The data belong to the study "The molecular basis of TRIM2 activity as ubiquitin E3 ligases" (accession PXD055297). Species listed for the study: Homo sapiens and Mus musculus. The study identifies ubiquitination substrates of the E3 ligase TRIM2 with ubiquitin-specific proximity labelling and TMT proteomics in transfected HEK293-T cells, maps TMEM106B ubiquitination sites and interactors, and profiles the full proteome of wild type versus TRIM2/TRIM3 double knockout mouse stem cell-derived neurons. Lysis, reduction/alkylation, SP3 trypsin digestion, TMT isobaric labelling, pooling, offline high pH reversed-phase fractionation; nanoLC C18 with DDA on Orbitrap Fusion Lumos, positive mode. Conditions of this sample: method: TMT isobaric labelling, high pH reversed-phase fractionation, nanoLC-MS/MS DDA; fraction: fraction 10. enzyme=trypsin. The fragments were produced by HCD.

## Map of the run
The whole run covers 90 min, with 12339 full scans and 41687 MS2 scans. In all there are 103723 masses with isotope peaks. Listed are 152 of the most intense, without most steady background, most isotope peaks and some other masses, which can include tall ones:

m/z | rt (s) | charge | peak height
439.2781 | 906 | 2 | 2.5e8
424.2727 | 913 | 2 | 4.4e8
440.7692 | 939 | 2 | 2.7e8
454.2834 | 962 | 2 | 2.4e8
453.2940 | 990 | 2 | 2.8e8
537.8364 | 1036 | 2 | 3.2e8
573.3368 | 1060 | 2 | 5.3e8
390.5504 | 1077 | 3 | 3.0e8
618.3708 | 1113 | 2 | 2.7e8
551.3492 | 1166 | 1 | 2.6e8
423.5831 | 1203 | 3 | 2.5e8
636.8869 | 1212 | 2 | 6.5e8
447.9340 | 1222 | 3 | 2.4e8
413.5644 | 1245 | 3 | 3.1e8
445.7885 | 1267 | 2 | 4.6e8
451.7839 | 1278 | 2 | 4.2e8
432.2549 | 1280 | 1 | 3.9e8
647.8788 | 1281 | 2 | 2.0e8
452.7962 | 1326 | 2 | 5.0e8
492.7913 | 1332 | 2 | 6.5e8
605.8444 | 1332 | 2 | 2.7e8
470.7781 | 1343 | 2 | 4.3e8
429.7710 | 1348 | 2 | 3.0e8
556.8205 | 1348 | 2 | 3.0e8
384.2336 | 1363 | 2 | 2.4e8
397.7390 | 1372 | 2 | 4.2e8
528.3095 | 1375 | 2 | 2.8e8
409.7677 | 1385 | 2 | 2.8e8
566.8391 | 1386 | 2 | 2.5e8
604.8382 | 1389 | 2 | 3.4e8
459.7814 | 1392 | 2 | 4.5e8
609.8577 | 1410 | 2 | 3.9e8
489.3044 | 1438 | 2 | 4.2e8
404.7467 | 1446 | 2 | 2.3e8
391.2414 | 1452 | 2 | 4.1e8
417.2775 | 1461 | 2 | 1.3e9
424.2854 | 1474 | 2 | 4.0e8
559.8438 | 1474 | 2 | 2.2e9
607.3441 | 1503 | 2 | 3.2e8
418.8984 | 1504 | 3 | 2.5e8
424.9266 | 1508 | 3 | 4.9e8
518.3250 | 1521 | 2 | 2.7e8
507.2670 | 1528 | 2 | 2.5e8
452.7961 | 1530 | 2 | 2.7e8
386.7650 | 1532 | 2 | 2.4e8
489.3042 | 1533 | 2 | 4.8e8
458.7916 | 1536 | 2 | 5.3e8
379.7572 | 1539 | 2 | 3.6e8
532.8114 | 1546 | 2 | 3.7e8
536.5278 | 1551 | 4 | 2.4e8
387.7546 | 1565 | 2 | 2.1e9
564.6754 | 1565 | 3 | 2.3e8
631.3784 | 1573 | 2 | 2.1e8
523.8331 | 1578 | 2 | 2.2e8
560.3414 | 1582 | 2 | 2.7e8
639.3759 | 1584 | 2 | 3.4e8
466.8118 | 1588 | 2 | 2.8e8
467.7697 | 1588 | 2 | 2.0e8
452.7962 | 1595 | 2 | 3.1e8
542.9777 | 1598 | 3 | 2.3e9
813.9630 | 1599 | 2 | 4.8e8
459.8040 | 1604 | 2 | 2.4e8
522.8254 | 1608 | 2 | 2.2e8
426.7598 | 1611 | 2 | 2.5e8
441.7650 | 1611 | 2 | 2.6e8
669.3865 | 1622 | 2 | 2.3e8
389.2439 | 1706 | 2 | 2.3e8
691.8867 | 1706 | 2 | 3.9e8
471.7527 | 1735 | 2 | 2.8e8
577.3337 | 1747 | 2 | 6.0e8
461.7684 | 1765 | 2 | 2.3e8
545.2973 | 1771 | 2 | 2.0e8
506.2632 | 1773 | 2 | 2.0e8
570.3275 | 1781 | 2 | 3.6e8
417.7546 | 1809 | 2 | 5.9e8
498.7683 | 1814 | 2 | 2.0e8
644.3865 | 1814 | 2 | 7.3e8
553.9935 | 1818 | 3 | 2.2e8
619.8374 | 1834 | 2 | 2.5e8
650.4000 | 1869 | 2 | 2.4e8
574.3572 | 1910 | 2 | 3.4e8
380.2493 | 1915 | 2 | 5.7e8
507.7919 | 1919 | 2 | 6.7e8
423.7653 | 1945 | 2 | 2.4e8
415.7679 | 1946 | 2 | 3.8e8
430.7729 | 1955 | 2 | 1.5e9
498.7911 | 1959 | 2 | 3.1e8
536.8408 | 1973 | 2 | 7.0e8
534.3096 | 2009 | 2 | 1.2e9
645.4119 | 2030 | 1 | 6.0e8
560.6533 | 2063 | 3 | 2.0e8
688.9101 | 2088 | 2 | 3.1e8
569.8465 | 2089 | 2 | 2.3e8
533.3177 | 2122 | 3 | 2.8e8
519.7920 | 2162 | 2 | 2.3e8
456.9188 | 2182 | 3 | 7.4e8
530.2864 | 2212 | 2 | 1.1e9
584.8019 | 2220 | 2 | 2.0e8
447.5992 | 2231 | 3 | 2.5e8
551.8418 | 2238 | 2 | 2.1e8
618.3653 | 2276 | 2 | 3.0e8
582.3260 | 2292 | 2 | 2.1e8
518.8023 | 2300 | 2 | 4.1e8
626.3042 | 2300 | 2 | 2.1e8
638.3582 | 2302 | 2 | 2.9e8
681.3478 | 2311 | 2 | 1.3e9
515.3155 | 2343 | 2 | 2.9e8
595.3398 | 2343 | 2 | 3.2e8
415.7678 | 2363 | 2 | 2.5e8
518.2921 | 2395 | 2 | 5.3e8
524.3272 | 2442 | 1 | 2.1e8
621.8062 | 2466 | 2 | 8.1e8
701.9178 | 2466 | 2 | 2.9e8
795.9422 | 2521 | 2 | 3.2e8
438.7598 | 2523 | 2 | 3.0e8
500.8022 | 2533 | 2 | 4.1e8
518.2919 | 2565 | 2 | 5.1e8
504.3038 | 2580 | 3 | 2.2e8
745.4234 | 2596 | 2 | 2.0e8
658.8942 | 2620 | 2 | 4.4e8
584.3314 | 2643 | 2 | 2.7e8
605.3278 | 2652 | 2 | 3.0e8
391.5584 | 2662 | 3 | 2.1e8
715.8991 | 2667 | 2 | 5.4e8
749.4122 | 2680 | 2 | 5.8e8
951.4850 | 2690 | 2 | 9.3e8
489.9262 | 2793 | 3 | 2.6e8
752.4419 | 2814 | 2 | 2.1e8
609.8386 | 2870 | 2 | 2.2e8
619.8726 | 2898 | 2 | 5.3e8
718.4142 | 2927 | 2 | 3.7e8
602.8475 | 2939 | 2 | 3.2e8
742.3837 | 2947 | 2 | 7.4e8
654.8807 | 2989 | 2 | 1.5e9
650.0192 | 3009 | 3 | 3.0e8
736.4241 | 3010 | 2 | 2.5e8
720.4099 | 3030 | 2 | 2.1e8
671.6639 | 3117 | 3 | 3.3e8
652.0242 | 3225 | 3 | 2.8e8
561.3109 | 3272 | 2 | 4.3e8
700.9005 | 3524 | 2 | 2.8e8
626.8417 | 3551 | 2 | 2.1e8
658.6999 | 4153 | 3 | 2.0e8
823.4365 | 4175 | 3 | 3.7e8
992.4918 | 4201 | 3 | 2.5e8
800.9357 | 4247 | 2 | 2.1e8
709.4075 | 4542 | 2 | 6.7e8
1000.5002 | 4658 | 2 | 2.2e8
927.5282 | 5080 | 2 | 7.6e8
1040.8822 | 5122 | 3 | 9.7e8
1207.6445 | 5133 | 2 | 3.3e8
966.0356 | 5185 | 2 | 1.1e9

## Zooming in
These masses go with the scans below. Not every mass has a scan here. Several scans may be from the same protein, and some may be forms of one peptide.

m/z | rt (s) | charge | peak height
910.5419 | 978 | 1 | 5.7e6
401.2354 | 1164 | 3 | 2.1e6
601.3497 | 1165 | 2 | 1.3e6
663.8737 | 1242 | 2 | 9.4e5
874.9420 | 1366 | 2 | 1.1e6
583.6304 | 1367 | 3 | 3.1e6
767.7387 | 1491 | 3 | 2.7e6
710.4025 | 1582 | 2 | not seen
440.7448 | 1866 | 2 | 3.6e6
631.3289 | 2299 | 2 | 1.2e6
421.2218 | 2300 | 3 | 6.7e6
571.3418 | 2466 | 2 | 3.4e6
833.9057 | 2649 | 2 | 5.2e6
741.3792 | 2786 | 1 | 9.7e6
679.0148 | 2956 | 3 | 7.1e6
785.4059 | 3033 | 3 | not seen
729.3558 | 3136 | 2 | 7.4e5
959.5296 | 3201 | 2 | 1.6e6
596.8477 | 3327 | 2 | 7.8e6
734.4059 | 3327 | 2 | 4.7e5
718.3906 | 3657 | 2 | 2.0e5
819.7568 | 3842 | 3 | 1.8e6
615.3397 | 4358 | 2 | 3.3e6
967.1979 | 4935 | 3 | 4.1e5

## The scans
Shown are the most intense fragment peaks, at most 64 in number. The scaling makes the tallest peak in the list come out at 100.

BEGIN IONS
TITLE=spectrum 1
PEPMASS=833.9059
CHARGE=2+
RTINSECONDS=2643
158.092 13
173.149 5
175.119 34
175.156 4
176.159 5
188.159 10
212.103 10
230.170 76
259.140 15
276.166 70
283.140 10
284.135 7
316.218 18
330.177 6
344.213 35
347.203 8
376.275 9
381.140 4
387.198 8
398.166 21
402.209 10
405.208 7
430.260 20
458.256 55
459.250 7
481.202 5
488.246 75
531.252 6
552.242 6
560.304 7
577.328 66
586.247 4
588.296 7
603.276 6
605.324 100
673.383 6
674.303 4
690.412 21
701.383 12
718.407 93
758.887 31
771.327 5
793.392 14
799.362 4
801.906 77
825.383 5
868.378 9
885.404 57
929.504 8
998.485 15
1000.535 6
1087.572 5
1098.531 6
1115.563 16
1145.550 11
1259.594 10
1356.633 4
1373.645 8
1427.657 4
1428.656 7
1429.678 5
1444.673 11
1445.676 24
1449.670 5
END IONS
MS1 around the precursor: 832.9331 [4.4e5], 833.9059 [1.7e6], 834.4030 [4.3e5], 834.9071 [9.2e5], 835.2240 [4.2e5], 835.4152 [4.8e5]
Marked peaks: 158.09 y1-NH3 | 175.12 y1 | 212.10 internal-PN | 230.17 intact tag | 259.14 y2-NH3 | 276.17 y2 | 283.14 internal-PNA | 316.22 a1 | 344.21 b1 | 387.20 y3-H2O | 398.17 internal-PNAD | 405.21 y3 | 430.26 a2 | 458.26 b2 | 488.25 y4-CH4SO | 552.24 y4 | 577.33 a3 | 588.30 b3-NH3 | 603.28 y5-CH4SO | 605.32 b3 | 690.41 a4 | 701.38 b4-NH3 | 718.41 b4 | 801.91 precursor-CH4SO^2+ | 885.40 y8-CH4SO | 929.50 b6 | 998.49 y9-CH4SO | 1000.54 b7 | 1087.57 a8 | 1098.53 b8-NH3 | 1115.56 b8 | 1145.55 y10-CH4SO | 1259.59 y11-CH4SO | 1373.65 b10-H2O
Candidate sequences:
1) (tmt)-NNFLPNADM(ox)ETR, very high, 99%
Source protein: Ubiquitin carboxyl-terminal hydrolase 9X (Usp9x, P70398)

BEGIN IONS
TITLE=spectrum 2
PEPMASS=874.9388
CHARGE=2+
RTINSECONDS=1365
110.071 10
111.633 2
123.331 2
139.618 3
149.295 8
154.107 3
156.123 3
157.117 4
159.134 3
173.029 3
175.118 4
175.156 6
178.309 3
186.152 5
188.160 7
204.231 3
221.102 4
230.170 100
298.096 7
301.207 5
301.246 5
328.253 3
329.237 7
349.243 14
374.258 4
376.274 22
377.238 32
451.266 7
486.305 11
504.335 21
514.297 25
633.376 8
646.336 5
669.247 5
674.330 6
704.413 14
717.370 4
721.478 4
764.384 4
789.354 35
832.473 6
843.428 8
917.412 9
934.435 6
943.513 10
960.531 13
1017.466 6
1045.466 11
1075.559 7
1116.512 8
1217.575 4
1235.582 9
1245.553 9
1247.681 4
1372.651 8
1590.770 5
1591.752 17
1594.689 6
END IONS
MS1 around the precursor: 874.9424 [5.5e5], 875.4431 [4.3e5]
Marked peaks: 110.07 Imm-H | 230.17 intact tag | 298.10 internal-HC(cam) | 349.24 a1 | 376.27 y1 | 377.24 b1 | 486.31 a2 | 504.34 y2 | 514.30 b2 | 633.38 y3 | 646.34 a3 | 674.33 b3 | 704.41 y4 | 789.35 b4 | 832.47 y5 | 917.41 b5 | 943.51 y6-NH3 | 960.53 y6 | 1045.47 b6 | 1075.56 y7 | 1116.51 b7 | 1217.58 y8-H2O | 1235.58 y8 | 1245.55 b8 | 1372.65 y9
Candidate sequences:
1) (tmt)-FHC(cam)DQQAEQK(tmt), very high, 99%
Source protein: Capping protein-inhibiting regulator of actin dynamics (Cracd, Q5PR69)

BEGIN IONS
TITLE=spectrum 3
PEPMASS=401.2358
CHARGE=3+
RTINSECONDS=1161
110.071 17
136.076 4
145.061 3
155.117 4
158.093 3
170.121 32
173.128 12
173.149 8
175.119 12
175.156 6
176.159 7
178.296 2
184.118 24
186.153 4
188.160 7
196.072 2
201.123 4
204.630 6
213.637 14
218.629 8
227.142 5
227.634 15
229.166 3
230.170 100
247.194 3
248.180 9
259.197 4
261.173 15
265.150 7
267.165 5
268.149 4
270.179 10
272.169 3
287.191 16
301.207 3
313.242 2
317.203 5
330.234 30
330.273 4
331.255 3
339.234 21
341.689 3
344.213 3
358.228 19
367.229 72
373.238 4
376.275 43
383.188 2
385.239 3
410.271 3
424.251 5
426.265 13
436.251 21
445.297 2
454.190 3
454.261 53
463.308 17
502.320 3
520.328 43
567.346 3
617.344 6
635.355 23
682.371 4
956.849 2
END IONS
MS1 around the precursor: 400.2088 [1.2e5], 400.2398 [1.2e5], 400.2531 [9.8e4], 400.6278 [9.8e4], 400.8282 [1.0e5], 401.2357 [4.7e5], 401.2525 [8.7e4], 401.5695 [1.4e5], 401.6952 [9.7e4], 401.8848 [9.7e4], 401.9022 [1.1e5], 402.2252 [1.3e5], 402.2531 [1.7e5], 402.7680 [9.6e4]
Marked peaks: 110.07 Imm-H | 145.06 internal-GS | 173.13 internal-SL-CO | 184.12 b1^2+ | 201.12 internal-SL | 218.63 b2-H2O^2+ | 227.63 b2^2+ | 230.17 intact tag | 339.23 a1 | 341.69 b4^2+ | 367.23 b1 | 376.28 y1 | 426.27 a2 | 436.25 b2-H2O | 445.30 y2-H2O | 454.26 b2 | 463.31 y2 | 502.32 y3-H2O | 520.33 y3 | 567.35 b3 | 617.34 y4-H2O | 635.36 y4 | 682.37 b4
Candidate sequences:
1) (tmt)-HSLDGSK(tmt), very high, 99%
Source protein: Capping protein-inhibiting regulator of actin dynamics (Cracd, Q5PR69)

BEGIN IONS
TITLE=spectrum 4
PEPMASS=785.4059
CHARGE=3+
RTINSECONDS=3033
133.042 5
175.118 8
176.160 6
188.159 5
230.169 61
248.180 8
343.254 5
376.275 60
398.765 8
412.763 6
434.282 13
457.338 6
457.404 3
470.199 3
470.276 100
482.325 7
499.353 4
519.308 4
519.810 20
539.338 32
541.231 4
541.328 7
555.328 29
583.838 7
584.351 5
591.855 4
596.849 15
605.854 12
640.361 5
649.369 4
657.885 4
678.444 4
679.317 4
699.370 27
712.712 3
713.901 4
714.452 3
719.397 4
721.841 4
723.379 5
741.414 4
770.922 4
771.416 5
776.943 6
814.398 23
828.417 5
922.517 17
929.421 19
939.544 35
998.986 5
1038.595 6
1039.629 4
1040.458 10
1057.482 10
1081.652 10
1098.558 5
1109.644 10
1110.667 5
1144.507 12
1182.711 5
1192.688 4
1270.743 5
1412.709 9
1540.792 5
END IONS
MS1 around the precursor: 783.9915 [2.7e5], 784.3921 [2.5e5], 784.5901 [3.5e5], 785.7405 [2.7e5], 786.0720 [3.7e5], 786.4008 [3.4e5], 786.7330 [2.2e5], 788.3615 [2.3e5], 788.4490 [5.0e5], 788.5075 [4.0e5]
Marked peaks: 133.04 Imm-C(cam) | 230.17 intact tag | 343.25 b1 | 376.28 y1 | 412.76 b5^2+ | 470.28 b6^2+ | 482.33 b2-NH3 | 499.35 b2 | 519.81 b7^2+ | 539.34 y2 | 555.33 b8^2+ | 596.85 b9-H2O^2+ | 605.85 b9^2+ | 640.36 b10-H2O^2+ | 649.37 b10^2+ | 678.44 b4-NH3 | 699.37 y3 | 770.92 b12^2+ | 814.40 y4 | 828.42 b13^2+ | 922.52 b6-NH3 | 929.42 y5 | 939.54 b6 | 1040.46 y6-NH3 | 1057.48 y6 | 1081.65 a8 | 1109.64 b8 | 1144.51 y7 | 1192.69 b9-H2O | 1540.79 b12
Candidate sequences:
1) (tmt)-LRPVEDVATSQDDC(cam)YK(tmt), very high, 99%
Source protein: Beta-secretase 1 (Bace1, P56818)

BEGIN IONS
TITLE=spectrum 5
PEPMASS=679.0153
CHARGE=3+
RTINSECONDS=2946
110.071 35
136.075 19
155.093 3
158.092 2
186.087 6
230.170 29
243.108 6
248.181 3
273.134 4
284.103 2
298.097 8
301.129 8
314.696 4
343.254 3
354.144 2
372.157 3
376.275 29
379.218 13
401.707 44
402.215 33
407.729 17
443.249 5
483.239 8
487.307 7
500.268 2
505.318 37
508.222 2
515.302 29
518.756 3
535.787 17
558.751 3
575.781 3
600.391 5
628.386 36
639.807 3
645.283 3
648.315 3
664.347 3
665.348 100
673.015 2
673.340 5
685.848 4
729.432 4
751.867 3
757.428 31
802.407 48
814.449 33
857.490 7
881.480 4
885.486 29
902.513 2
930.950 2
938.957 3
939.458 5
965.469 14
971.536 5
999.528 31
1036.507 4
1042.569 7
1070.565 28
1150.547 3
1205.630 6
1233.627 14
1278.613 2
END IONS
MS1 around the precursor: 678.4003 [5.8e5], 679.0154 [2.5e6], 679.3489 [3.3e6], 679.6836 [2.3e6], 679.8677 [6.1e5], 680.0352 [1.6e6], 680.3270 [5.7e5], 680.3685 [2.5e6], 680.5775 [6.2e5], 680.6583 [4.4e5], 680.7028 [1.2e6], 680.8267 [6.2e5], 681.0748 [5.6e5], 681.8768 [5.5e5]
Marked peaks: 110.07 Imm-H | 136.08 Imm-Y | 158.09 internal-AN-CO | 186.09 internal-AN | 230.17 intact tag | 243.11 internal-GAN | 273.13 internal-YH-CO | 298.10 internal-HC(cam) | 301.13 internal-YH | 376.28 y1 | 401.71 y4^2+ | 402.22 b2 | 483.24 y5^2+ | 487.31 a3 | 505.32 y2 | 515.30 b3 | 518.76 y6^2+ | 575.78 y7^2+ | 600.39 a4 | 628.39 b4 | 639.81 y9^2+ | 648.32 y3-NH3 | 665.35 y3 | 673.02 precursor-H2O^3+ | 673.34 precursor-NH3^3+ | 685.85 b11^2+ | 729.43 a5 | 751.87 y11-H2O^2+ | 757.43 b5 | 802.41 y4 | 814.45 b6 | 857.49 a7 | 885.49 b7 | 965.47 y5 | 971.54 a8 | 999.53 b8 | 1036.51 y6 | 1042.57 a9 | 1070.57 b9 | 1150.55 y7 | 1205.63 a10 | 1233.63 b10 | 1278.61 y9
Candidate sequences:
1) (tmt)-GDLLEGANAYHC(cam)EK(tmt), very high, 99%
Source protein: Ubiquitin carboxyl-terminal hydrolase 9X (Usp9x, P70398) (or a close relative)

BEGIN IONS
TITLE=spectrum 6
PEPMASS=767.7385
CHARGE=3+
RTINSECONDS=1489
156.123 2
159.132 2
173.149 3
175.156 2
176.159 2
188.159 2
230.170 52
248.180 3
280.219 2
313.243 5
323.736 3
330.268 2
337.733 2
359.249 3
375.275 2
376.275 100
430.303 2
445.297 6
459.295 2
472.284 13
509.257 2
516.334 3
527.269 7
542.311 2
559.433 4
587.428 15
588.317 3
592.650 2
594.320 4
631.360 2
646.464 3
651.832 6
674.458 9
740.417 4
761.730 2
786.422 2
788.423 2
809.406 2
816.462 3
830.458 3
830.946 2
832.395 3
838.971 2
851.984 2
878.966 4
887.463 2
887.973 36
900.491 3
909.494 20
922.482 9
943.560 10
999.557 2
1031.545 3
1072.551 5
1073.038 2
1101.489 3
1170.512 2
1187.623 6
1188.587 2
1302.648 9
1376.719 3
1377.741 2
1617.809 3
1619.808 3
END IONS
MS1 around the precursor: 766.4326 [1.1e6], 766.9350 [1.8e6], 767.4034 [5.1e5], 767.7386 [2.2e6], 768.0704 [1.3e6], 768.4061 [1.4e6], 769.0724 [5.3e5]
Marked peaks: 230.17 intact tag | 337.73 b2^2+ | 359.25 y1-NH3 | 376.28 y1 | 472.28 b5^2+ | 509.26 y2-H2O | 527.27 y2 | 559.43 a1 | 587.43 b1 | 588.32 internal-DDK(tmt) | 594.32 b7^2+ | 646.46 a2 | 651.83 b8^2+ | 674.46 b2 | 761.73 precursor-H2O^3+ | 830.46 b9^2+ | 878.97 b10-H2O^2+ | 887.97 b10^2+ | 943.56 b5 | 999.56 y4 | 1187.62 b7 | 1302.65 b8
Candidate sequences:
1) (tmt)-K(tmt)SPGDEDDK(tmt)DC(triox)K(tmt), high, 90%
Source protein: Hepatoma-derived growth factor-related protein 3 (Hdgfl3, Q9JMG7)

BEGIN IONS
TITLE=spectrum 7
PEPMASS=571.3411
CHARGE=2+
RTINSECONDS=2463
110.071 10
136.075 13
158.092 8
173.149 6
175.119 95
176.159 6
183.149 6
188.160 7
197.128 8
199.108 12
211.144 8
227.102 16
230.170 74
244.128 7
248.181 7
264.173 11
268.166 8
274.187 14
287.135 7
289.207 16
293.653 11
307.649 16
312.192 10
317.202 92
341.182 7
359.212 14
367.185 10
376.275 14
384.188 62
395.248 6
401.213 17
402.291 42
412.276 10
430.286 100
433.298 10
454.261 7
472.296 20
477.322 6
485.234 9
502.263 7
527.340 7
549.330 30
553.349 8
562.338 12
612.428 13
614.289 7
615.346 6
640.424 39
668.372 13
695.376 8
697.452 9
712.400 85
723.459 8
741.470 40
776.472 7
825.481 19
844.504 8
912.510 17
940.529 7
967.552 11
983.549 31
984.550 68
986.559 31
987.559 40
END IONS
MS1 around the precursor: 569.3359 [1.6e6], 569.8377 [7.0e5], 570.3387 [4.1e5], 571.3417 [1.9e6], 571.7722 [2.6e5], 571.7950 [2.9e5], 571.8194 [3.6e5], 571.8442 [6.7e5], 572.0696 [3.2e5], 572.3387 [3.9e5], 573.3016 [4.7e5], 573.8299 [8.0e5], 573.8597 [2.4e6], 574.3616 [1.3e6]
Marked peaks: 158.09 y1-NH3 | 175.12 y1 | 183.15 internal-IP-CO | 199.11 internal-TP | 211.14 internal-IP | 227.10 internal-PE | 230.17 intact tag | 287.14 y2-NH3 | 289.21 a1 | 312.19 internal-PIT | 317.20 b1 | 384.19 y3-NH3 | 401.21 y3 | 402.29 a2 | 412.28 b2-H2O | 430.29 b2 | 485.23 y4-NH3 | 502.26 y4 | 527.34 b3 | 562.34 precursor-H2O^2+ | 612.43 a4 | 615.35 y5 | 640.42 b4 | 695.38 y6-NH3 | 712.40 y6 | 723.46 b5-H2O | 741.47 b5 | 825.48 y7
Candidate sequences:
1) (tmt)-SIPITPER, very high, 99%
Source protein: Eukaryotic translation initiation factor 3 subunit A (Eif3a, P23116)

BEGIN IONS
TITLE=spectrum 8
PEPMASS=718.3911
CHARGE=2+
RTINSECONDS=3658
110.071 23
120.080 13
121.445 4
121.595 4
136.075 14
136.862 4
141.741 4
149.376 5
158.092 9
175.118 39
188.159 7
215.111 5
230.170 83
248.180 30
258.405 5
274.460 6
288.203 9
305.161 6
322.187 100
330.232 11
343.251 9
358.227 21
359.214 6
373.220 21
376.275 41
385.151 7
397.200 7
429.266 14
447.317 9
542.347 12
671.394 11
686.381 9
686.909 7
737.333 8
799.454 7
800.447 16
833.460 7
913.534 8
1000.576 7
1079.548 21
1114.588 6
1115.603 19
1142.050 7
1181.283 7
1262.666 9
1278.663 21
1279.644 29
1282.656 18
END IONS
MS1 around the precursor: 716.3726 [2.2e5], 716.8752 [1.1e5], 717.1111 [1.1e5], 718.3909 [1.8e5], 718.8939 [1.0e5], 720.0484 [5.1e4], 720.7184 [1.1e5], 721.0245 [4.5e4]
Marked peaks: 120.08 Imm-F | 158.09 y1-NH3 | 175.12 y1 | 230.17 intact tag | 305.16 y2-NH3 | 322.19 y2 | 330.23 a1 | 358.23 b1 | 429.27 b2 | 542.35 b3 | 671.39 b4 | 799.45 b5 | 1114.59 b8
Candidate sequences:
1) (tmt)-QALEQISDFR, very high, 99%
Source protein: Glutamate receptor ionotropic, delta-2 (Grid2, Q61625)

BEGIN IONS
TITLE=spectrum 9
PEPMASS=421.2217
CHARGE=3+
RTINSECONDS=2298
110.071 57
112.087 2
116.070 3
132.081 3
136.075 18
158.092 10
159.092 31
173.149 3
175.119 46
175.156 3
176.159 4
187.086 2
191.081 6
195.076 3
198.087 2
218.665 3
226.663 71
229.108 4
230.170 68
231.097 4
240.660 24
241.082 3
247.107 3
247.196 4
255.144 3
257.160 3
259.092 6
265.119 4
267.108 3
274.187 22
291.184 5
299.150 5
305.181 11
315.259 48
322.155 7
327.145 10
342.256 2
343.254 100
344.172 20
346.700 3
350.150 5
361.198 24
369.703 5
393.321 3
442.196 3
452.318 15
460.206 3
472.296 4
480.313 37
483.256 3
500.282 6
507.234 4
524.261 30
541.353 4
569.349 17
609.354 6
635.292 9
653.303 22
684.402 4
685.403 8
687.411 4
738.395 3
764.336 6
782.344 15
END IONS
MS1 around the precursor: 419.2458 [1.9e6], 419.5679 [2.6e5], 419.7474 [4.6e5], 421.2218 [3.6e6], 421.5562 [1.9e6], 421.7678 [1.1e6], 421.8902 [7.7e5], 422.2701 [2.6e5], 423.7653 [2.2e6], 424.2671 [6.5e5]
Marked peaks: 110.07 Imm-H | 112.09 Imm-R-NH3 | 136.08 Imm-Y | 158.09 y1-NH3 | 159.09 Imm-W | 175.12 y1 | 230.17 intact tag | 231.10 internal-EE-CO | 240.66 b2^2+ | 241.08 internal-EE-H2O | 259.09 internal-EE | 267.11 internal-HE | 305.18 b3^2+ | 315.26 a1 | 322.16 internal-YW-CO | 343.25 b1 | 344.17 y2-NH3 | 350.15 internal-YW | 361.20 y2 | 369.70 b4^2+ | 452.32 a2 | 460.21 y6^2+ | 480.31 b2 | 507.23 y3-NH3 | 524.26 y3 | 609.35 b3 | 635.29 y4-H2O | 653.30 y4 | 738.40 b4 | 764.34 y5-H2O | 782.34 y5
Candidate sequences:
1) (tmt)-LHEEYWR, very high, 99%
Source protein: Capping protein-inhibiting regulator of actin dynamics (Cracd, Q5PR69)

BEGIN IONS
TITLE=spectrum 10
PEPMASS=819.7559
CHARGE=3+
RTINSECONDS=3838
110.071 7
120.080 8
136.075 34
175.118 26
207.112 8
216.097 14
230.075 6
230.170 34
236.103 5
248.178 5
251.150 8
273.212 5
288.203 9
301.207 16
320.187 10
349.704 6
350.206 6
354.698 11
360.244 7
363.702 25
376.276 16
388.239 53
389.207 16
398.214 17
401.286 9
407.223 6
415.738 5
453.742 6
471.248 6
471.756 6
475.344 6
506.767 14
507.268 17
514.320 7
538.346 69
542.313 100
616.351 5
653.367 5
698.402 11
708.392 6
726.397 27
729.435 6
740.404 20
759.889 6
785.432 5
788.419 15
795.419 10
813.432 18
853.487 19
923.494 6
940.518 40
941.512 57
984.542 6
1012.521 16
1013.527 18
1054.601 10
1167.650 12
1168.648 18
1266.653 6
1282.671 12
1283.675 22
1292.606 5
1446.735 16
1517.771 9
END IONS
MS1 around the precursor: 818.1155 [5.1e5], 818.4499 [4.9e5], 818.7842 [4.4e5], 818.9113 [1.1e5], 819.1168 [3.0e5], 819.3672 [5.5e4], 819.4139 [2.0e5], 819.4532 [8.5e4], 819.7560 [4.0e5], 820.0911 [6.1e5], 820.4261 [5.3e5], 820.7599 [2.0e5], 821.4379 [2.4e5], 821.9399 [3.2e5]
Marked peaks: 110.07 Imm-H | 136.08 Imm-Y | 175.12 y1 | 216.10 internal-SQ | 230.08 internal-DN | 230.17 intact tag | 251.15 internal-HL | 273.21 a1 | 288.20 y2 | 301.21 b1 | 360.24 a2 | 388.24 b2 | 401.29 y3 | 514.32 a4 | 538.35 y4 | 542.31 b4 | 653.37 y5 | 698.40 a6 | 708.39 b6-H2O | 726.40 b6 | 740.40 y6 | 785.43 a7 | 795.42 b7-H2O | 813.43 b7 | 853.49 y7 | 940.52 y8 | 1012.52 b9 | 1013.53 b9 13C | 1167.65 y10 | 1282.67 y11
Candidate sequences:
1) (tmt)-ASPGPSSQAYDNLSLSDHLLR, very high, 99%
Source protein: Ubiquitin carboxyl-terminal hydrolase 9X (Usp9x, P70398)

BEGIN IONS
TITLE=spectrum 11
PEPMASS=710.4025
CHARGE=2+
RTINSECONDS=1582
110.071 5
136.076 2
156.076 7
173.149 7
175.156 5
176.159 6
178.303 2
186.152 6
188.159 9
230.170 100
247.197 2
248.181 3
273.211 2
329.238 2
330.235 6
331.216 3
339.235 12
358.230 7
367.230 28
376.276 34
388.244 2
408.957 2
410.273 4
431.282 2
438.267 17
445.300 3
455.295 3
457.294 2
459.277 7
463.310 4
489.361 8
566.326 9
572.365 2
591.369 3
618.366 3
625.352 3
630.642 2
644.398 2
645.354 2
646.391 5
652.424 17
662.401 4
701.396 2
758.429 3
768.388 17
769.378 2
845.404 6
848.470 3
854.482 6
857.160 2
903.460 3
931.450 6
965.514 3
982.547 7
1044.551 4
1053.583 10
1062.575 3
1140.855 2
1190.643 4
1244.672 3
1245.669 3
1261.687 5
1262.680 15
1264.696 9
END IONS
Marked peaks: 110.07 Imm-H | 136.08 Imm-Y | 230.17 intact tag | 339.24 a1 | 367.23 b1 | 376.28 y1 | 410.27 a2 | 438.27 b2 | 489.36 y2 | 566.33 b3 | 652.42 y3 | 701.40 precursor-H2O^2+ | 768.39 b5 | 854.48 y5 | 903.46 a6 | 931.45 b6 | 965.51 y6-NH3 | 982.55 y6 | 1053.58 y7
Candidate sequences:
1) (tmt)-HAQSDYLK(tmt), very high, 99%
Source protein: Syntaxin-16 (Stx16, Q8BVI5)

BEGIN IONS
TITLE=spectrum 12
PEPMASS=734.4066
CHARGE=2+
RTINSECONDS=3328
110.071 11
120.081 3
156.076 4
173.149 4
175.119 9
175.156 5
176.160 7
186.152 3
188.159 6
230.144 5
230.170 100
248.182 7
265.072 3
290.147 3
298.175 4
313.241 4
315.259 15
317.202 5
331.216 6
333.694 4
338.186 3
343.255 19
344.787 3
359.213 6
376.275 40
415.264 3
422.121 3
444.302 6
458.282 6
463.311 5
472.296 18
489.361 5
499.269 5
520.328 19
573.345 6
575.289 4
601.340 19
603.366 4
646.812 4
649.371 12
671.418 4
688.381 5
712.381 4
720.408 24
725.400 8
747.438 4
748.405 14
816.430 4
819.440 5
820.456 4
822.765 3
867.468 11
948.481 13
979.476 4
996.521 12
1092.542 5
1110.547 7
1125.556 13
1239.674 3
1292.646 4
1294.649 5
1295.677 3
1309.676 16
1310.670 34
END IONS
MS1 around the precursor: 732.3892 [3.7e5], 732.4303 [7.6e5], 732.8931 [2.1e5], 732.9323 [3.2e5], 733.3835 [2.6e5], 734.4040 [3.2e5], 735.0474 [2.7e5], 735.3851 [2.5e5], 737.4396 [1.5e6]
Marked peaks: 120.08 Imm-F | 230.17 intact tag | 315.26 a1 | 343.26 b1 | 376.28 y1 | 444.30 a2 | 463.31 y2 | 472.30 b2 | 520.33 y3 | 573.35 a3 | 601.34 b3 | 649.37 y4 | 720.41 y5 | 725.40 precursor-H2O^2+ | 748.41 b4 | 819.44 b5 | 867.47 y6 | 948.48 b6 | 979.48 y7-NH3 | 996.52 y7 | 1092.54 b8 | 1125.56 y8
Candidate sequences:
1) (tmt)-IEEFAEGSK(tmt), very high, 99%
Source protein: Heterogeneous nuclear ribonucleoprotein D-like (Hnrnpdl, Q9Z130)

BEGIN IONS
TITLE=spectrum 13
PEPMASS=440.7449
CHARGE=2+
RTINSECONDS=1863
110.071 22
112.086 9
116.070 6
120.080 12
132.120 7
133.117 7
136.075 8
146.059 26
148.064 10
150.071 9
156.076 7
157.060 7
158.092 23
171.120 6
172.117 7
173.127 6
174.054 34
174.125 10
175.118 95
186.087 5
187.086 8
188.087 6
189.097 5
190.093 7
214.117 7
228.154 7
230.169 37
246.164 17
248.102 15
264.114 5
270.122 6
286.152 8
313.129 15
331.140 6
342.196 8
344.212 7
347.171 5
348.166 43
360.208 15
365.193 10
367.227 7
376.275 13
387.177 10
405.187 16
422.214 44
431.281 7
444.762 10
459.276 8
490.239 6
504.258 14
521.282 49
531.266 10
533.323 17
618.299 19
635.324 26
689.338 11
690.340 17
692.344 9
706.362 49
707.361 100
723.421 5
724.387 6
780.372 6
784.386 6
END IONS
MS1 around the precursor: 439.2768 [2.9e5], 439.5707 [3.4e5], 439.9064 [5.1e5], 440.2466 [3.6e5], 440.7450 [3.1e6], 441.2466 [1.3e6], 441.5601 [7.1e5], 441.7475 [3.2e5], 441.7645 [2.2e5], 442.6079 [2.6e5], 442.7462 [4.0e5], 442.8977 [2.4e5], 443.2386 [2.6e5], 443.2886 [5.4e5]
Marked peaks: no ion series assigned
Candidate sequences: no confident match

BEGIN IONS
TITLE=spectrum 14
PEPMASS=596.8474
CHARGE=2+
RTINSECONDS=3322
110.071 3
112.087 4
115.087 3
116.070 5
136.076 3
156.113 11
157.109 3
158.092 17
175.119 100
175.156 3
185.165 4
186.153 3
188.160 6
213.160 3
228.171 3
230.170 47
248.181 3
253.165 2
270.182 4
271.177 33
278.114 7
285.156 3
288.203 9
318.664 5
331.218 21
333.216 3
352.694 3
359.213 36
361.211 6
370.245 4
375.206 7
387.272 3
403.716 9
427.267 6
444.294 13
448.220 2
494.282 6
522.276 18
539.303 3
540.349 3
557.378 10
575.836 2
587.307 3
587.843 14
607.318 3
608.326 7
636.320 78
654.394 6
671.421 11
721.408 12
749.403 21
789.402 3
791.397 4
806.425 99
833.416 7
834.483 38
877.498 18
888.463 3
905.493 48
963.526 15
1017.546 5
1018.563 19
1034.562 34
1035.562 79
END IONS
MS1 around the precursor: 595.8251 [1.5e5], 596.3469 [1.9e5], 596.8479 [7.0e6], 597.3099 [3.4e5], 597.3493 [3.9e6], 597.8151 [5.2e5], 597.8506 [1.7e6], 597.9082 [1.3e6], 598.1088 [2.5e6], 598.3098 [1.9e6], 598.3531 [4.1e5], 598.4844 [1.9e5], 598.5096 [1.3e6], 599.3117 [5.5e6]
Marked peaks: 112.09 Imm-R-NH3 | 136.08 Imm-Y | 157.11 y1-H2O | 158.09 y1-NH3 | 175.12 y1 | 185.17 internal-VL-CO | 213.16 internal-VL | 230.17 intact tag | 270.18 internal-IGV | 271.18 y2-NH3 | 278.11 internal-YN | 285.16 internal-NIG | 288.20 y2 | 331.22 a1 | 359.21 b1 | 370.25 y3-NH3 | 387.27 y3 | 427.27 y4-NH3 | 444.29 y4 | 448.22 internal-YNIG | 494.28 a2 | 522.28 b2 | 540.35 y5-NH3 | 557.38 y5 | 587.84 precursor-H2O^2+ | 608.33 a3 | 636.32 b3 | 654.39 y6-NH3 | 671.42 y6 | 721.41 a4 | 749.40 b4 | 789.40 b5-NH3 | 806.43 b5 | 834.48 y7 | 877.50 a6 | 888.46 b6-NH3 | 905.49 b6
Candidate sequences:
1) (tmt)-EYNIGVLR, very high, 99%
Source protein: Ubiquitin carboxyl-terminal hydrolase 9X (Usp9x, P70398) (or a close relative)

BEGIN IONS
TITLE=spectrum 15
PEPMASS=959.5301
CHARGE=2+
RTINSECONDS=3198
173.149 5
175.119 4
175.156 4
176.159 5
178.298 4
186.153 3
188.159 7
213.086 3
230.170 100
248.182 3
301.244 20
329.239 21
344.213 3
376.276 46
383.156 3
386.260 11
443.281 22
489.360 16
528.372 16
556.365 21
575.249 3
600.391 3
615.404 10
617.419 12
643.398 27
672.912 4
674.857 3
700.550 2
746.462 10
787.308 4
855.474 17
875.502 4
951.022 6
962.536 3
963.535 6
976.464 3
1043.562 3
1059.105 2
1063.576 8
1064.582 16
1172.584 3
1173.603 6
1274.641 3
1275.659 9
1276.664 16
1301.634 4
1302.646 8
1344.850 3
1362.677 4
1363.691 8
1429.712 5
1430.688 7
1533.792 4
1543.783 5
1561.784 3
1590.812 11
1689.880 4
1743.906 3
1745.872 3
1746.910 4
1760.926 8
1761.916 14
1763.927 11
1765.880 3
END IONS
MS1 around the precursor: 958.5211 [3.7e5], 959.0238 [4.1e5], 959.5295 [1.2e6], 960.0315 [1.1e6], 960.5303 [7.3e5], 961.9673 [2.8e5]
Marked peaks: 213.09 internal-PD | 230.17 intact tag | 301.24 a1 | 329.24 b1 | 376.28 y1 | 386.26 b2 | 443.28 b3 | 489.36 y2 | 528.37 a4 | 556.37 b4 | 600.39 y3-NH3 | 615.40 a5 | 617.42 y3 | 643.40 b5 | 746.46 y4 | 855.47 b7 | 875.50 y5 | 951.02 precursor-NH3^2+ | 962.54 y6 | 1043.56 b9 | 1063.58 y7 | 1275.66 y9 | 1301.63 b11 | 1429.71 b12
Candidate sequences:
1) (tmt)-VGGLSPDTSEEQIK(tmt), very high, 99%
Source protein: Heterogeneous nuclear ribonucleoprotein D-like (Hnrnpdl, Q9Z130)

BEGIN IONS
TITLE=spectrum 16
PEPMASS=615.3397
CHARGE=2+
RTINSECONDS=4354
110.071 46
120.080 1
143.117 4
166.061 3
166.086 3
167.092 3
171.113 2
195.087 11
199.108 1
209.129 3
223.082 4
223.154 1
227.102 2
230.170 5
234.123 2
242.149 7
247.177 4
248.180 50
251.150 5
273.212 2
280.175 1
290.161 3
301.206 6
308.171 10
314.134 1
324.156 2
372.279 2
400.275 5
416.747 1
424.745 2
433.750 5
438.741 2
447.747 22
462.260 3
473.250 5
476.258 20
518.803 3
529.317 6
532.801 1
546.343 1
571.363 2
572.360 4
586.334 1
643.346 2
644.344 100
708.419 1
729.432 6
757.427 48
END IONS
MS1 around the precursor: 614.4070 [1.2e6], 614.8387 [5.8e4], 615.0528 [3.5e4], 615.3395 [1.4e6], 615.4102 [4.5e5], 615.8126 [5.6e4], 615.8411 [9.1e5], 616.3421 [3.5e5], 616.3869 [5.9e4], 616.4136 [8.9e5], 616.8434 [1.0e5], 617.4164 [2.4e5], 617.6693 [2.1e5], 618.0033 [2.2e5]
Marked peaks: 110.07 Imm-H | 120.08 Imm-F | 143.12 internal-GL-CO | 166.09 y1 | 167.09 internal-HG-CO | 171.11 internal-GL | 195.09 internal-HG | 223.15 internal-IH-CO | 230.17 intact tag | 251.15 internal-IH | 273.21 a1 | 301.21 b1 | 308.17 internal-IHG | 372.28 a2 | 400.28 b2 | 438.74 b6-H2O^2+ | 447.75 b6^2+ | 473.25 y4 | 476.26 b7^2+ | 529.32 b3 | 532.80 b8^2+ | 586.33 y5 | 644.34 b4 | 729.43 a5 | 757.43 b5
Candidate sequences:
1) (tmt)-AVEDIHGLF, very high, 99%
Source protein: Eukaryotic translation initiation factor 3 subunit A (Eif3a, P23116)

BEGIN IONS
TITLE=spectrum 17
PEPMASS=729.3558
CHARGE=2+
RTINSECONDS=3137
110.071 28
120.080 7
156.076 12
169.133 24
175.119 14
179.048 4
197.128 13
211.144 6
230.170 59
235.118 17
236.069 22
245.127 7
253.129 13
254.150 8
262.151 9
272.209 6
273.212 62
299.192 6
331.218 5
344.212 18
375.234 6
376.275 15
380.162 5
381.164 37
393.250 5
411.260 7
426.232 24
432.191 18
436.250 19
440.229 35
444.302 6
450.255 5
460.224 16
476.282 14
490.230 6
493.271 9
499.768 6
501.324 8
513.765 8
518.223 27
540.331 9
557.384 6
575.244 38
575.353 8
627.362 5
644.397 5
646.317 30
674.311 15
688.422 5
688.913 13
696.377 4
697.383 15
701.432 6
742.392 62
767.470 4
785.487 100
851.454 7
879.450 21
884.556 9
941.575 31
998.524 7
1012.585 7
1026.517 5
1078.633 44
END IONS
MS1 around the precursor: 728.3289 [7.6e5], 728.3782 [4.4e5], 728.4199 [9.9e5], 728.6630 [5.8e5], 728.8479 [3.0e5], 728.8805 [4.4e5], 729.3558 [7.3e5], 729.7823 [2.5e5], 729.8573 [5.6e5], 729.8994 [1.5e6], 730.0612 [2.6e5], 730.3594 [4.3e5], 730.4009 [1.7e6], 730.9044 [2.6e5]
Marked peaks: 110.07 Imm-H | 120.08 Imm-F | 179.05 y1 | 230.17 intact tag | 236.07 y2 | 254.15 internal-PVG | 344.21 b1 | 432.19 y4 | 440.23 b6^2+ | 513.77 b7^2+ | 540.33 b3 | 627.36 b4 | 742.39 b5 | 851.45 a6 | 879.45 b6 | 998.52 a7 | 1026.52 b7
Candidate sequences:
1) (tmt)-NPVSDHFPVGC(cam), very high, 99%
Source protein: Ribosomal RNA small subunit methyltransferase NEP1 (Emg1, O35130)

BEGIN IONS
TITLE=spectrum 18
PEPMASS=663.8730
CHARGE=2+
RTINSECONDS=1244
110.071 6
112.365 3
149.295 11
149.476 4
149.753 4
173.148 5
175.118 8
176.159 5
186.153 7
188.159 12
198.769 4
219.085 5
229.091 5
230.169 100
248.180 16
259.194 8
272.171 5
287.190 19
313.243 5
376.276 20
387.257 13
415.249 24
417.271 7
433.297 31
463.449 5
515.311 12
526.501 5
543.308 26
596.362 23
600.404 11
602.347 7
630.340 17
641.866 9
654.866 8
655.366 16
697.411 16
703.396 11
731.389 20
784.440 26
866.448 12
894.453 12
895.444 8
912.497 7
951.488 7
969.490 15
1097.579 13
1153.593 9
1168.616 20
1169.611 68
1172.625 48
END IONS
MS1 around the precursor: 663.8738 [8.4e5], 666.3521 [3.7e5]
Marked peaks: 230.17 intact tag | 259.19 a1 | 287.19 b1 | 376.28 y1 | 387.26 a2 | 415.25 b2 | 433.30 y2 | 515.31 a3 | 543.31 b3 | 596.36 y3 | 602.35 a4 | 630.34 b4 | 654.87 precursor-H2O^2+ | 655.37 precursor-NH3^2+ | 697.41 y4 | 703.40 a5 | 731.39 b5 | 784.44 y5 | 894.45 b6 | 912.50 y6
Candidate sequences:
1) (tmt)-GQQSTYGK(tmt), very high, 99%
Source protein: Heterogeneous nuclear ribonucleoprotein D-like (Hnrnpdl, Q9Z130)

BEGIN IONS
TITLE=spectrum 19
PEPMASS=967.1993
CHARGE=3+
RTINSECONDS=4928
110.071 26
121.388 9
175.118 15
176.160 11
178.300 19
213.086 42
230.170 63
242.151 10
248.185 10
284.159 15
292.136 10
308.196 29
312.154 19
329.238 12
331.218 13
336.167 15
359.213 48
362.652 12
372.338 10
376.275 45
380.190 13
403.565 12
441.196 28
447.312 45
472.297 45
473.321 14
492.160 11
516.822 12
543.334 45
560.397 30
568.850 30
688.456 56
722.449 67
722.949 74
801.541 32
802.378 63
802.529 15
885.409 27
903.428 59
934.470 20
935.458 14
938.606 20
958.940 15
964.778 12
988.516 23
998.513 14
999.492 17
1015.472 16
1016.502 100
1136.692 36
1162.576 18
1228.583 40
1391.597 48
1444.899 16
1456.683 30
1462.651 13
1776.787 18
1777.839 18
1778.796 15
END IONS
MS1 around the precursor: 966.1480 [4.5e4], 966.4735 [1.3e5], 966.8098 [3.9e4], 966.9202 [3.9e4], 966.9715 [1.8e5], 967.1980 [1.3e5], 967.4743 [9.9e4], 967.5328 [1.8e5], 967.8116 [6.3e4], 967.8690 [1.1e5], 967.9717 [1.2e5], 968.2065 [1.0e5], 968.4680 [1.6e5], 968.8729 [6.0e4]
Marked peaks: 110.07 Imm-H | 213.09 internal-PD | 230.17 intact tag | 242.15 internal-IQ | 308.20 internal-PPL | 312.15 internal-PDV | 329.24 b1 | 336.17 internal-PTH | 376.28 y1 | 441.20 internal-PDVE | 447.31 y2 | 560.40 y3 | 568.85 y8^2+ | 688.46 y4 | 722.45 y11^2+ | 722.95 y11^2+ 13C | 801.54 y5 | 802.38 b5 | 885.41 b6-H2O | 903.43 b6 | 938.61 y6 | 988.52 a7 | 998.51 b7-H2O | 999.49 b7-NH3 | 1016.50 b7 | 1136.69 y8 | 1228.58 b9 | 1456.68 b11
Candidate sequences:
1) (tmt)-VDENDTLPDVEPPLPTHIQIAK(tmt), very high, 99%
Source protein: TELO2-interacting protein 1 homolog (Tti1, Q91V83)

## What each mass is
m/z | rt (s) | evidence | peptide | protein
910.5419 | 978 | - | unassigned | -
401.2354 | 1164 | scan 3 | (tmt)-HSLDGSK(tmt) | Cracd
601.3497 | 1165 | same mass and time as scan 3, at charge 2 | (tmt)-HSLDGSK(tmt) | Cracd
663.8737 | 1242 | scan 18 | (tmt)-GQQSTYGK(tmt) | Hnrnpdl
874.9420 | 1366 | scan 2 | (tmt)-FHC(cam)DQQAEQK(tmt) | Cracd
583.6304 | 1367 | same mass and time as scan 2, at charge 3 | (tmt)-FHC(cam)DQQAEQK(tmt) | Cracd
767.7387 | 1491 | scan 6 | (tmt)-K(tmt)SPGDEDDK(tmt)DC(triox)K(tmt) | Hdgfl3
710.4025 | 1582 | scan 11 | (tmt)-HAQSDYLK(tmt) | Stx16
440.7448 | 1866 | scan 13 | unassigned | -
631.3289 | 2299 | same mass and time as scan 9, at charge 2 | (tmt)-LHEEYWR | Cracd
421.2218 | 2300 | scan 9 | (tmt)-LHEEYWR | Cracd
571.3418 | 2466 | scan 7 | (tmt)-SIPITPER | Eif3a
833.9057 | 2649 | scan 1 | (tmt)-NNFLPNADM(ox)ETR | Usp9x
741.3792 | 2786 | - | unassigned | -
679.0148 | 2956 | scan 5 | (tmt)-GDLLEGANAYHC(cam)EK(tmt) | Usp9x (or a close relative)
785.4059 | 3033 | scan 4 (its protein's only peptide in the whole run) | (tmt)-LRPVEDVATSQDDC(cam)YK(tmt) | Bace1 (rests on one peptide)
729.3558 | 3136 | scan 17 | (tmt)-NPVSDHFPVGC(cam) | Emg1
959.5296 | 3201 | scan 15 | (tmt)-VGGLSPDTSEEQIK(tmt) | Hnrnpdl
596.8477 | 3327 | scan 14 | (tmt)-EYNIGVLR | Usp9x (or a close relative)
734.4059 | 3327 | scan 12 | (tmt)-IEEFAEGSK(tmt) | Hnrnpdl
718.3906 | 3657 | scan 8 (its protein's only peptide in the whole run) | (tmt)-QALEQISDFR | Grid2 (rests on one peptide)
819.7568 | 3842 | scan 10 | (tmt)-ASPGPSSQAYDNLSLSDHLLR | Usp9x
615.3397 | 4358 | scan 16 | (tmt)-AVEDIHGLF | Eif3a
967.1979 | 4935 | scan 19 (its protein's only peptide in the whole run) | (tmt)-VDENDTLPDVEPPLPTHIQIAK(tmt) | Tti1 (rests on one peptide)

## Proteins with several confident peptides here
- Scans 1, 5, 10 and 14: 4 peptides of Ubiquitin carboxyl-terminal hydrolase 9X (Usp9x, P70398). These scans cover residues 1133-1144, 1638-1645, 1760-1773 and 2138-2158 of its 2559 residues. 2 of the peptides could also come from a close relative.
- Scans 2, 3 and 9: 3 peptides of Capping protein-inhibiting regulator of actin dynamics (Cracd, Q5PR69). These scans cover residues 223-229, 919-928 and 1129-1135 of its 1291 residues.
- Scans 7 and 16: 2 peptides of Eukaryotic translation initiation factor 3 subunit A (Eif3a, P23116). These scans cover residues 252-260 and 328-335 of its 1344 residues.
- Scans 12, 15 and 18: 3 peptides of Heterogeneous nuclear ribonucleoprotein D-like (Hnrnpdl, Q9Z130). These scans cover residues 10-18, 118-131 and 279-286 of its 301 residues.